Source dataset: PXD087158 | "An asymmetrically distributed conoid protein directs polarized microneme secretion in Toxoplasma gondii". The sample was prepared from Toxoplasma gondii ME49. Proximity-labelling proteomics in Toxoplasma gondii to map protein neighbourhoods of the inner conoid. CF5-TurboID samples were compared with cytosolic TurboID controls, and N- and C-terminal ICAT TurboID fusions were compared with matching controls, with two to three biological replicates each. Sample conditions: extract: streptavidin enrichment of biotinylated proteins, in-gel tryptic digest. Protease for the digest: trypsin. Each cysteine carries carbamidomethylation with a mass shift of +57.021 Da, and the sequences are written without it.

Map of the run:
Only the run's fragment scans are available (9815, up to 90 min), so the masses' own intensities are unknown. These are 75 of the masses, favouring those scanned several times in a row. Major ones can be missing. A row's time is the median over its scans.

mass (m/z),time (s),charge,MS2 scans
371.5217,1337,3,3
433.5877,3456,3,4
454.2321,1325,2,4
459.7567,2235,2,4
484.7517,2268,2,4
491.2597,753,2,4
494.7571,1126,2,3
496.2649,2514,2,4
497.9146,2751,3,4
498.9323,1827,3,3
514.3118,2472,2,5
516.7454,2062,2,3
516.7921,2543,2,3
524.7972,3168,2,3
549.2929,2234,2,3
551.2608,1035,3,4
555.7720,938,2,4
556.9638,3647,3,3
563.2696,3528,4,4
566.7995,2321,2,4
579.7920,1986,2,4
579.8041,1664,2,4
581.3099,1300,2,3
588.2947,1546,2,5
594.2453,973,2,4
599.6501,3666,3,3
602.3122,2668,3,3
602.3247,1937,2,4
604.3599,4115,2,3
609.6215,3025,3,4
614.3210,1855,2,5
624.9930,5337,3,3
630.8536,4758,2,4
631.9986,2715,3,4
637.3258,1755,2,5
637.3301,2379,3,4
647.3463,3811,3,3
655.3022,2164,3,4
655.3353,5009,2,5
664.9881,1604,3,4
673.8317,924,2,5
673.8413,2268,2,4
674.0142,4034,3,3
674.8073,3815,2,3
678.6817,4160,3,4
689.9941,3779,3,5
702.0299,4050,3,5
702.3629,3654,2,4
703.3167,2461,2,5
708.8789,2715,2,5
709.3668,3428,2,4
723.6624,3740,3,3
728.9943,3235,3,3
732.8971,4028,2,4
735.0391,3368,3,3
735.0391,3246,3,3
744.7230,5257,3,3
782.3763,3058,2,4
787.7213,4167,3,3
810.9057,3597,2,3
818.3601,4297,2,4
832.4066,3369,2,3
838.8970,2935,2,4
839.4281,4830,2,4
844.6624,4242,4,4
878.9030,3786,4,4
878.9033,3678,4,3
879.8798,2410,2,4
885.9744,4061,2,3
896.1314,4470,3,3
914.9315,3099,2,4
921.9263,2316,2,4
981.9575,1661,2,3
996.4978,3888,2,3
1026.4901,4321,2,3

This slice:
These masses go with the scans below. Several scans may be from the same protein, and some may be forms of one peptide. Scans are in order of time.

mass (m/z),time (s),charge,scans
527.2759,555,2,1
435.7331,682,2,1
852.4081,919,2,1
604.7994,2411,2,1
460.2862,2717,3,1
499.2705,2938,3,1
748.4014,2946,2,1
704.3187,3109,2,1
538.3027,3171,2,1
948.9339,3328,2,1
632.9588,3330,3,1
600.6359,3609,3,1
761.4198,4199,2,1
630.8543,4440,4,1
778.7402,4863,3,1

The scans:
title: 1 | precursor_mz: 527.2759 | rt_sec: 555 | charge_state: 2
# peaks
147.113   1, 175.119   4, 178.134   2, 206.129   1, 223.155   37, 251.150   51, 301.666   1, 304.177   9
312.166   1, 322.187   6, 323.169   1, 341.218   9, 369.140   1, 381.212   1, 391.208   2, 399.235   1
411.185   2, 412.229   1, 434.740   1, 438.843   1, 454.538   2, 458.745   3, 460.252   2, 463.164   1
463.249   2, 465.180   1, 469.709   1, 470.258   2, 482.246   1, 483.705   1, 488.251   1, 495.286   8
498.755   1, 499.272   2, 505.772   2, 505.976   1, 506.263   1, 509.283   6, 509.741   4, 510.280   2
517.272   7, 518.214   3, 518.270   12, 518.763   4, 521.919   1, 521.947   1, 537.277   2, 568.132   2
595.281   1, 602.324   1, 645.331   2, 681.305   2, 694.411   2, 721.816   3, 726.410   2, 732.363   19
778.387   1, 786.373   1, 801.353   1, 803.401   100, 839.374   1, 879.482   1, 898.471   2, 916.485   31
Proposed peptide: HLASQGPSTR (99%)
From: Eukaryotic translation initiation factor 5B (TGME49_214270, S8GDQ5)
Fragment ions:
175.119,y1
223.155,a2
251.150,b2
304.177,b3-18
322.187,b3
323.169,y6^2
391.208,b4-18
458.745,y9^2
460.252,y4
509.283,a5
517.272,y5
518.270,precursor-18^2
518.763,precursor-17^2
537.277,b5
645.331,y6
732.363,y7
778.387,b8
786.373,y8-17
803.401,y8
898.471,y9-18
916.485,y9

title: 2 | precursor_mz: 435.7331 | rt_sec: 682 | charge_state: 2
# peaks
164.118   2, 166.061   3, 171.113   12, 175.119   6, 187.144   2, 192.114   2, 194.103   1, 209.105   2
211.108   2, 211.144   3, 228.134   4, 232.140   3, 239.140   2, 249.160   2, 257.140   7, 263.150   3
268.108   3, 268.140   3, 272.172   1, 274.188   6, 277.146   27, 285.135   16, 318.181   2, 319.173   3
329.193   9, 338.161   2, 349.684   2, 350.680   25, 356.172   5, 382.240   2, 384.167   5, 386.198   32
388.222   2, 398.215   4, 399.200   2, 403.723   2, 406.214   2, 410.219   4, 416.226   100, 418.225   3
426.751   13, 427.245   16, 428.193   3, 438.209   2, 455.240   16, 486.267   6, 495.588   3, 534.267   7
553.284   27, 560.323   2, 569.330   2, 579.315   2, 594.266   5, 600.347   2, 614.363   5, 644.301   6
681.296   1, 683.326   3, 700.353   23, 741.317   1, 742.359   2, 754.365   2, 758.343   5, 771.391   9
Proposed peptide: VAFHPSGR (99%)
From: WD domain, G-beta repeat-containing protein (TGME49_243540, S8F6Y9)
Fragment ions:
171.113,b2
175.119,y1
232.140,y2
257.140,int FH-28
268.140,y5-18^2
277.146,y5^2
285.135,int FH
318.181,b3
319.173,y3
350.680,y6^2
356.172,int AFH
386.198,y7^2
398.215,y4-18
399.200,y4-17
416.226,y4
427.245,a4
455.240,b4
553.284,y5
683.326,y6-17
700.353,y6
754.365,y7-17
771.391,y7

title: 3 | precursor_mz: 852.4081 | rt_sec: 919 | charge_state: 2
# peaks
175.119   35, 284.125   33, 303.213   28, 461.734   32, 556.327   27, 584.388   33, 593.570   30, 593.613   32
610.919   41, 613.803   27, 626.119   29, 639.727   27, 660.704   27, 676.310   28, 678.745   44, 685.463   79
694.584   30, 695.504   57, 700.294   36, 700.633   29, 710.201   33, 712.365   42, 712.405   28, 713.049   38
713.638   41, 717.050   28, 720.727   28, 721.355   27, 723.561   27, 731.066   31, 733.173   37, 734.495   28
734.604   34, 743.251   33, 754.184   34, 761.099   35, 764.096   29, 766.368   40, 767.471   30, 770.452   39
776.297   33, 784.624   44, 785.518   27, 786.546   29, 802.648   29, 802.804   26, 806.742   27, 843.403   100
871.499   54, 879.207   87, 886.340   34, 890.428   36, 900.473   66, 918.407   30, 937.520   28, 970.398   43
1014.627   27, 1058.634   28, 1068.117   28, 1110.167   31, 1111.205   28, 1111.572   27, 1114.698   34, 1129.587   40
Proposed peptide: ATEEGSEETGEAPLKR (90%)
From: WD domain, G-beta repeat-containing protein (TGME49_243540, S8F6Y9)
Fragment ions:
175.119,y1
284.125,b3-18
303.213,y2
584.388,y5
766.368,y14^2
770.452,y7
843.403,precursor-18^2
871.499,y8
1111.572,y10-18
1129.587,y10

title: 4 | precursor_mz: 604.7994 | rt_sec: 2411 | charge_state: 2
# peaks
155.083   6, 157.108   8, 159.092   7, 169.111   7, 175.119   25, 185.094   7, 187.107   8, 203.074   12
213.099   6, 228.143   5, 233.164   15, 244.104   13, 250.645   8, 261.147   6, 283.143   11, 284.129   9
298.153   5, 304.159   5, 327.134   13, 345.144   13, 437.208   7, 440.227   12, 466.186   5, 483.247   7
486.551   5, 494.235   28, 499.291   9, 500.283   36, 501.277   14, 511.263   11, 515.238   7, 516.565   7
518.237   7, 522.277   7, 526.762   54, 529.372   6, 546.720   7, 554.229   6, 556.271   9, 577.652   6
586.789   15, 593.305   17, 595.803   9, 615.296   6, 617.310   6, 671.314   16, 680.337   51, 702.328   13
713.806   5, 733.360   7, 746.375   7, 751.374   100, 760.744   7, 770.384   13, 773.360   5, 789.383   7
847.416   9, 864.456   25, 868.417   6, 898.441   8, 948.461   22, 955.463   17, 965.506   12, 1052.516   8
Proposed peptide: GGETLASVGFDR (99%)
From: WD domain, G-beta repeat-containing protein (TGME49_243540, S8F6Y9)
Fragment ions:
157.108,y1-18
175.119,y1
187.107,int SV
327.134,b4-18
345.144,b4
494.235,y4
593.305,y5
680.337,y6
733.360,y7-18
751.374,y7
864.456,y8
965.506,y9

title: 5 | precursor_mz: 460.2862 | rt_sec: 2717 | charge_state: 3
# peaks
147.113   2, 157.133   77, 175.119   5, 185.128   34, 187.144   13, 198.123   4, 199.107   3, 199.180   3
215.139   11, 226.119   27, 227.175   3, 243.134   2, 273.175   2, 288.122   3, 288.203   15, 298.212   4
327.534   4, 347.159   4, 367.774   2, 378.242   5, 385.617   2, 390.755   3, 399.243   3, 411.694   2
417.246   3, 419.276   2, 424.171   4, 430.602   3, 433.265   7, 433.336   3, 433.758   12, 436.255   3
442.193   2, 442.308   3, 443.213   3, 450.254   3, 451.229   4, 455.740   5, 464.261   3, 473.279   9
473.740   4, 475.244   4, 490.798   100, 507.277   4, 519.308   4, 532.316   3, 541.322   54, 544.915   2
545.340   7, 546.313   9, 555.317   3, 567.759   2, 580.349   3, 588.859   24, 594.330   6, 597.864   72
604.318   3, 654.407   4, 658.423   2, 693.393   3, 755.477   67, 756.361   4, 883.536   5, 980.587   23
Proposed peptide: ALLTPQPLKELR (99%)
From: Eukaryotic translation initiation factor 5B (TGME49_214270, S8GDQ5)
Fragment ions:
157.133,a2
175.119,y1
185.128,b2
187.144,int LT-28
198.123,int PQ-28
199.107,int TP
199.180,int LL-28
215.139,int LT
226.119,int PQ
227.175,int LL
243.134,int EL
273.175,y4^2
288.203,y2
298.212,b3
378.242,y6^2
417.246,y3
433.265,y7-18^2
433.758,y7-17^2
436.255,int PQPL
490.798,y8^2
532.316,y9-18^2
541.322,y9^2
545.340,y4
588.859,y10-18^2
597.864,y10^2
654.407,y11^2
658.423,y5
693.393,int PQPLKE
755.477,y6
883.536,y7
980.587,y8

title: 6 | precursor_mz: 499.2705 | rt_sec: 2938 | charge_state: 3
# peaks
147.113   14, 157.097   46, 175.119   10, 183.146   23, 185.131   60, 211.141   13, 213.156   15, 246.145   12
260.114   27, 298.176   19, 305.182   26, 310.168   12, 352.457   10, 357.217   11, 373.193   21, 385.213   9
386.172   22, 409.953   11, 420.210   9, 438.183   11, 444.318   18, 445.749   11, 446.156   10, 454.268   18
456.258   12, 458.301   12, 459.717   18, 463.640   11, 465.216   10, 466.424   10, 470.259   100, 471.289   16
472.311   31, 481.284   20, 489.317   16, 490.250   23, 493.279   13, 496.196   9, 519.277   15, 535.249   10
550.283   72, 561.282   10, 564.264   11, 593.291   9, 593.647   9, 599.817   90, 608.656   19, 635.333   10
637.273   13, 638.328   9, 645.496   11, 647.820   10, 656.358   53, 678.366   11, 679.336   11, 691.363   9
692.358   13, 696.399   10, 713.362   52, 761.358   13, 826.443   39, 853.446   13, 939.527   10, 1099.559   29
Proposed peptide: SPIVCILGHVDTGK (99%)
From: Eukaryotic translation initiation factor 5B (TGME49_214270, S8GDQ5)
Fragment ions:
147.113,y1
157.097,a2
298.176,b3
305.182,y3
373.193,int IVC
420.210,y4
470.259,y13^3
519.277,y5
550.283,y10^2
599.817,y11^2
638.328,y6-18
656.358,y12^2
713.362,y7
826.443,y8
939.527,y9
1099.559,y10

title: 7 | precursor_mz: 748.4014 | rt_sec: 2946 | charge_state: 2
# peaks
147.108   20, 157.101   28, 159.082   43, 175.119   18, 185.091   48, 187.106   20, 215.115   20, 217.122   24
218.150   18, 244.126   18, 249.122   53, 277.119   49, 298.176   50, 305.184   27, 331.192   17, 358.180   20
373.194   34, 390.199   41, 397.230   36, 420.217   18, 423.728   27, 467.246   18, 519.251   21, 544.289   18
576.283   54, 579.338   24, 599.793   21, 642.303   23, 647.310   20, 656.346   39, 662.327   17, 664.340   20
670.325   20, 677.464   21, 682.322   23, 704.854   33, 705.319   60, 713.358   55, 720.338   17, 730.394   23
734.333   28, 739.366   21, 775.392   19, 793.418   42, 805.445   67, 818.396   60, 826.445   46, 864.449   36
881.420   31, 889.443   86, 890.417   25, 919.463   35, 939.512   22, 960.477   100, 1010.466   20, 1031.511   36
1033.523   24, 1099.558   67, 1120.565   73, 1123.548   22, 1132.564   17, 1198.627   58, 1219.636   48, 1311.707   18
Same neutral mass as scan 6, in a different charge state and at about the same time. Recurring here: that scan's b3, y3, y7, y8, y9 and y10.
Proposed peptide: SPIVCILGHVDTGK (99%)
From: Eukaryotic translation initiation factor 5B (TGME49_214270, S8GDQ5)
Fragment ions:
185.091,b2
187.106,y2-17
298.176,b3
305.184,y3
373.194,int IVC
656.346,y6
713.358,y7
826.445,y8
939.512,y9
1099.558,y10
1198.627,y11
1311.707,y12
Apparently also in the isolation window: TVHTGPSIACSTAAALEWNEK/3 at m/z 748.36, with y3 390.199, y5 705.319, b8 793.418, y7 889.443, y8 960.477, y9 1031.511, y10 1132.564

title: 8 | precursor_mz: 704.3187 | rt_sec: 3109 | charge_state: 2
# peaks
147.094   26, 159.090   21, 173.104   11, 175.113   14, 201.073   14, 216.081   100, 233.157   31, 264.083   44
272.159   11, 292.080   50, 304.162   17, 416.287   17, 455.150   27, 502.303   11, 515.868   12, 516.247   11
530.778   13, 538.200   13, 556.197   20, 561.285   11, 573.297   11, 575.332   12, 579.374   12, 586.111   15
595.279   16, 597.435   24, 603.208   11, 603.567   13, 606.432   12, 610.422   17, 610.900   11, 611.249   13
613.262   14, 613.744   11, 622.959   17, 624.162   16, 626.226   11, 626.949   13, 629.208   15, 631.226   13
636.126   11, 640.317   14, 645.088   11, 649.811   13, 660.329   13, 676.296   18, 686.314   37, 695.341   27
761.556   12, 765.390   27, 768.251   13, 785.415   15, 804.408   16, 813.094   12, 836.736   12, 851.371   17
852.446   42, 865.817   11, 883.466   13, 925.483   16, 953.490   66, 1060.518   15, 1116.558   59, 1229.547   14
Proposed peptide: CMYTSSFDGLVK (90%)
From: WD domain, G-beta repeat-containing protein (TGME49_243540, S8F6Y9)
Fragment ions:
264.083,a2
292.080,b2
416.287,y4
455.150,b3
556.197,b4
852.446,y8
953.490,y9
1116.558,y10

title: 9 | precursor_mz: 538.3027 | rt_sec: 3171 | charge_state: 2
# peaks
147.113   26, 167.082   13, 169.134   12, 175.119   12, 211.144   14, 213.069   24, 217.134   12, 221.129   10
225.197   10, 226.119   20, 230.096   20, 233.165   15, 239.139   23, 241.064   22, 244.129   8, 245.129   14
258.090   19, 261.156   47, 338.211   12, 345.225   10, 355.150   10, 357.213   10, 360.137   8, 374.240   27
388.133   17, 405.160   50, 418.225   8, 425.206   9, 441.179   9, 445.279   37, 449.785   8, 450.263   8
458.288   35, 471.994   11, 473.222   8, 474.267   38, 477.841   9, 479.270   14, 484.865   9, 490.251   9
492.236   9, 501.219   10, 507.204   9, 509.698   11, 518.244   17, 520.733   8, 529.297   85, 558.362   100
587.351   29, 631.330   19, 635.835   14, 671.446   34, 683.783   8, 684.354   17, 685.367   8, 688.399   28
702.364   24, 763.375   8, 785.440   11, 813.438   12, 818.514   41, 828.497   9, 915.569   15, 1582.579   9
Proposed peptide: CPFIIALNK (99%)
From: Eukaryotic translation initiation factor 5B (TGME49_214270, S8GDQ5)
Fragment ions:
147.113,y1
217.134,int PF-28
230.096,a2
244.129,y2-17
245.129,int PF
258.090,b2
261.156,y2
357.213,y3-17
374.240,y3
405.160,b3
445.279,y4
458.288,y8^2
490.251,a4
518.244,b4
529.297,precursor-18^2
558.362,y5
631.330,b5
671.446,y6
684.354,b6-18
702.364,b6
818.514,y7
915.569,y8

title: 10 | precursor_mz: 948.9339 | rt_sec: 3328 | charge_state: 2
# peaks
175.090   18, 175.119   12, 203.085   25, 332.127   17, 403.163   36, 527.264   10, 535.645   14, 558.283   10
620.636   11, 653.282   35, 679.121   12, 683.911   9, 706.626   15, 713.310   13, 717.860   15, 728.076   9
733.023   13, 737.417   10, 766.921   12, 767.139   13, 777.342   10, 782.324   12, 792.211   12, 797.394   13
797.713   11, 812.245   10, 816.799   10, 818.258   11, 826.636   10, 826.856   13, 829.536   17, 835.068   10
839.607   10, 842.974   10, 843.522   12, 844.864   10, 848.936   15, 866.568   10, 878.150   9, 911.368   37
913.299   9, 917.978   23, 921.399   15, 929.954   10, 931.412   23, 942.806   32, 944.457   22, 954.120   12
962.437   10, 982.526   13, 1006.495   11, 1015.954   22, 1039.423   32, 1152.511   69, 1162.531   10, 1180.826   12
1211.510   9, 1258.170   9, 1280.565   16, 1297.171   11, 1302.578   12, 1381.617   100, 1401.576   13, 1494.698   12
Proposed peptide: AMEAITQLQEEGFNCR (99%)
From: Eukaryotic translation initiation factor 5B (TGME49_214270, S8GDQ5)
Fragment ions:
175.090,a2
175.119,y1
203.085,b2
332.127,b3
403.163,b4
653.282,y5
782.324,y6
911.368,y7
1039.423,y8
1152.511,y9
1280.565,y10
1381.617,y11
1494.698,y12

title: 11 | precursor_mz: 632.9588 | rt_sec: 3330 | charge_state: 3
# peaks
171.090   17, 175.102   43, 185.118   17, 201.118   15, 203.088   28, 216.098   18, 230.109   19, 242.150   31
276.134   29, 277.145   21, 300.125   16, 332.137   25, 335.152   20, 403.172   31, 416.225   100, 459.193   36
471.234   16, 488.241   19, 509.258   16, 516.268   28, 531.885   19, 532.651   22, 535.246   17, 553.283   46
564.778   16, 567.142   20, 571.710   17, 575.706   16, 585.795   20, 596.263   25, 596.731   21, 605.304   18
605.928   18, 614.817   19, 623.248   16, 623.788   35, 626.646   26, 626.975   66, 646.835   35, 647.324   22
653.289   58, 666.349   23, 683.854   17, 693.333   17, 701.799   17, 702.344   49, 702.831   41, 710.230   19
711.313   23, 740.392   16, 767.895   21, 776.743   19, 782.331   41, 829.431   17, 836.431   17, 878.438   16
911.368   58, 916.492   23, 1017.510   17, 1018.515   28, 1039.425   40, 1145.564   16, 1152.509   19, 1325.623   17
Same neutral mass as scan 10, in a different charge state and at about the same time. Recurring here: scan 10's b2, b4, y5, y6, y7, y8 and y9.
Proposed peptide: AMEAITQLQEEGFNCR (99%)
From: Eukaryotic translation initiation factor 5B (TGME49_214270, S8GDQ5)
Fragment ions:
203.088,b2
335.152,y2
403.172,b4
596.263,y4
653.289,y5
782.331,y6
911.368,y7
1039.425,y8
1152.509,y9

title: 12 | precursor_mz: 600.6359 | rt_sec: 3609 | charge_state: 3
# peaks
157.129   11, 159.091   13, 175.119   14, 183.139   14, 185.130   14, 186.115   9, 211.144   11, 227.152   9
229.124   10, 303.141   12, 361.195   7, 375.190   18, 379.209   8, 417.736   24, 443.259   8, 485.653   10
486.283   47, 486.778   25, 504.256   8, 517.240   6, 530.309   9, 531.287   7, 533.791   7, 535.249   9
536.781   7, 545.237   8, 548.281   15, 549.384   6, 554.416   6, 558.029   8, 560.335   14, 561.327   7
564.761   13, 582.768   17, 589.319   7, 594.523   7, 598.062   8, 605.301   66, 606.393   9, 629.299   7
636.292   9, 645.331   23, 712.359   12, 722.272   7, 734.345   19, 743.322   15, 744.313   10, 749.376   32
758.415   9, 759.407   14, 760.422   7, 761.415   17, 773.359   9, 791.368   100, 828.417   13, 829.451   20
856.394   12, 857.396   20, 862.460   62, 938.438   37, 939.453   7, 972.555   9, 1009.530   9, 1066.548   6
Proposed peptide: ALGHPICLFGEGPFER (99%)
From: WD domain, G-beta repeat-containing protein (TGME49_243540, S8F6Y9)
Fragment ions:
175.119,y1
185.130,b2
211.144,int PI
361.195,b4-18
375.190,b7^2
379.209,b4
548.281,y4
605.301,y5
734.345,y6
749.376,b7
773.359,y7-18
791.368,y7
862.460,b8
938.438,y8
1009.530,b9
1066.548,b10

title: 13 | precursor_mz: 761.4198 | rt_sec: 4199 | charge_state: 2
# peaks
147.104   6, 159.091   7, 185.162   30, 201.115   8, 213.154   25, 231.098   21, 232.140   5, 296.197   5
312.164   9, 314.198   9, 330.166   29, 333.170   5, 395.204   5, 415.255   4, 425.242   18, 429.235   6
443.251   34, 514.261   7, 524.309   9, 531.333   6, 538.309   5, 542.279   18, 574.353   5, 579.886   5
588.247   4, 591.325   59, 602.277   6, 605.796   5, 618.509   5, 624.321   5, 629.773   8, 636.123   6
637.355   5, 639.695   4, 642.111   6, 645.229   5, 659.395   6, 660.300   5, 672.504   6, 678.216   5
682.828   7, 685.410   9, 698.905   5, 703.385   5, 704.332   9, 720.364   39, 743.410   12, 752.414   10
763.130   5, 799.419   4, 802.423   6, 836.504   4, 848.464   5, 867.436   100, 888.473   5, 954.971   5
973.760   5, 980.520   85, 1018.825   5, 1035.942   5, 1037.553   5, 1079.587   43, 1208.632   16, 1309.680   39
Proposed peptide: LVTEVLFEPVYGR (99%)
From: WD domain, G-beta repeat-containing protein (TGME49_243540, S8F6Y9)
Fragment ions:
231.098,int TE
232.140,y2
296.197,b3-18
330.166,int VTE
395.204,y3
415.255,a4
425.242,b4-18
429.235,int VTEV
443.251,b4
524.309,b5-18
591.325,y5
720.364,y6
752.414,precursor-18^2
867.436,y7
980.520,y8
1079.587,y9
1208.632,y10
1309.680,y11

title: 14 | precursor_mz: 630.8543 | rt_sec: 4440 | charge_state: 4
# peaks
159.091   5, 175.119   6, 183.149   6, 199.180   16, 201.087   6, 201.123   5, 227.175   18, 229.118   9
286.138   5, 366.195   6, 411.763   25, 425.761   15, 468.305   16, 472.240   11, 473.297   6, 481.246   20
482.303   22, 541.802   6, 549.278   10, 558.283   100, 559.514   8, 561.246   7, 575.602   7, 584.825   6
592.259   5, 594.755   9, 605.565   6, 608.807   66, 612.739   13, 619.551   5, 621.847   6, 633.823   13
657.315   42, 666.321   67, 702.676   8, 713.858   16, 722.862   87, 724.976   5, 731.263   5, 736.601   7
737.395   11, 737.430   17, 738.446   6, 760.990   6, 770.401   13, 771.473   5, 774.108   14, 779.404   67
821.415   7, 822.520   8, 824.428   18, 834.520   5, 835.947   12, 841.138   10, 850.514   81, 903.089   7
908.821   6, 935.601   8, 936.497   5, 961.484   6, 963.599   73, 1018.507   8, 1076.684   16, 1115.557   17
Proposed peptide: AELRLPGLLIIDTPGHSSFTNLR (99%)
From: Eukaryotic translation initiation factor 5B (TGME49_214270, S8GDQ5)
Fragment ions:
175.119,y1
199.180,int LL-28
201.087,b2
201.123,int ID-28
227.175,int LL
229.118,int ID
425.761,b8^2
472.240,y8-18^2
473.297,b9-18^2
481.246,y8^2
482.303,b9^2
549.278,y10-18^2
558.283,y10^2
608.807,y11^2
657.315,y12-18^2
666.321,y12^2
713.858,y13-18^2
722.862,y13^2
737.395,y6
737.430,b7
770.401,y14-18^2
774.108,y21^3
779.404,y14^2
822.520,a8
824.428,y7
835.947,y15^2
850.514,b8
935.601,a9
961.484,y8
963.599,b9
1018.507,y9
1076.684,b10
1115.557,y10

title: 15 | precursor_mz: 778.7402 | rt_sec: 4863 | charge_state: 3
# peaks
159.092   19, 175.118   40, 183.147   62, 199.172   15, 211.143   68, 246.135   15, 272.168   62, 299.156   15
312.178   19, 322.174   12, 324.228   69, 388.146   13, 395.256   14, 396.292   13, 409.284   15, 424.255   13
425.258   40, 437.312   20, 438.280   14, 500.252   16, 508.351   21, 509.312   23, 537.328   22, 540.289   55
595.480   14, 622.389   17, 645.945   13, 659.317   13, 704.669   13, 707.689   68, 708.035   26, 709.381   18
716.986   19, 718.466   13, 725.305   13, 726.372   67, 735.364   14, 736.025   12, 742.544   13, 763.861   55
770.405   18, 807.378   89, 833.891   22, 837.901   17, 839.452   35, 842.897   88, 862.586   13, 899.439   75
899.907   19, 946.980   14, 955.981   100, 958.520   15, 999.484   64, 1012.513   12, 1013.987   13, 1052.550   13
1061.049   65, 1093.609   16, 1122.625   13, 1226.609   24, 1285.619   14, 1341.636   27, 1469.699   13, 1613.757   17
Proposed peptide: GGVPLLLASGGADGGICLWDIHR (99%)
From: WD domain, G-beta repeat-containing protein (TGME49_243540, S8F6Y9)
Fragment ions:
159.092,imm(W)
175.118,y1
183.147,int PL-28
211.143,int PL
312.178,y2
324.228,int PLL
424.255,b5
425.258,y3
437.312,int PLLL
508.351,int PLLLA
540.289,y4
726.372,y5
763.861,y14^2
807.378,y15^2
833.891,y16-18^2
839.452,y6
842.897,y16^2
899.439,y17^2
946.980,y18-18^2
955.981,y18^2
999.484,y7
1061.049,y20^2
1226.609,y10
1341.636,y11
1469.699,y13
1613.757,y15

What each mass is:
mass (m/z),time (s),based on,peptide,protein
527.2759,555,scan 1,HLASQGPSTR,Eukaryotic translation initiation factor 5B (S8GDQ5)
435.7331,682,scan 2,VAFHPSGR,"WD domain, G-beta repeat-containing protein (S8F6Y9)"
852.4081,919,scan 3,ATEEGSEETGEAPLKR,"WD domain, G-beta repeat-containing protein (S8F6Y9)"
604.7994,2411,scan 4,GGETLASVGFDR,"WD domain, G-beta repeat-containing protein (S8F6Y9)"
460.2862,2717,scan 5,ALLTPQPLKELR,Eukaryotic translation initiation factor 5B (S8GDQ5)
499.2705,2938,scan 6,SPIVCILGHVDTGK,Eukaryotic translation initiation factor 5B (S8GDQ5)
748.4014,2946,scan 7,SPIVCILGHVDTGK,Eukaryotic translation initiation factor 5B (S8GDQ5)
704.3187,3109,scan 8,CMYTSSFDGLVK,"WD domain, G-beta repeat-containing protein (S8F6Y9)"
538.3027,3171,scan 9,CPFIIALNK,Eukaryotic translation initiation factor 5B (S8GDQ5)
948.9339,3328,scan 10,AMEAITQLQEEGFNCR,Eukaryotic translation initiation factor 5B (S8GDQ5)
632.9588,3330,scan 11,AMEAITQLQEEGFNCR,Eukaryotic translation initiation factor 5B (S8GDQ5)
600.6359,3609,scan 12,ALGHPICLFGEGPFER,"WD domain, G-beta repeat-containing protein (S8F6Y9)"
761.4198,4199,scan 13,LVTEVLFEPVYGR,"WD domain, G-beta repeat-containing protein (S8F6Y9)"
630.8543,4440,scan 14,AELRLPGLLIIDTPGHSSFTNLR,Eukaryotic translation initiation factor 5B (S8GDQ5)
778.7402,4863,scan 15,GGVPLLLASGGADGGICLWDIHR,"WD domain, G-beta repeat-containing protein (S8F6Y9)"

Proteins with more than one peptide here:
- Scans 1, 5, 6, 7, 9, 10, 11 and 14: 6 peptides of Eukaryotic translation initiation factor 5B (TGME49_214270, S8GDQ5). These scans cover residues 549-562, 606-628, 664-672, 691-700, 707-722 and 829-840 of its 1144 residues.
- Scans 2, 3, 4, 8, 12, 13 and 15: 7 peptides of WD domain, G-beta repeat-containing protein (TGME49_243540, S8F6Y9). These scans cover residues 101-116, 285-300, 404-426, 466-473, 618-642 and 670-681 of its 711 residues.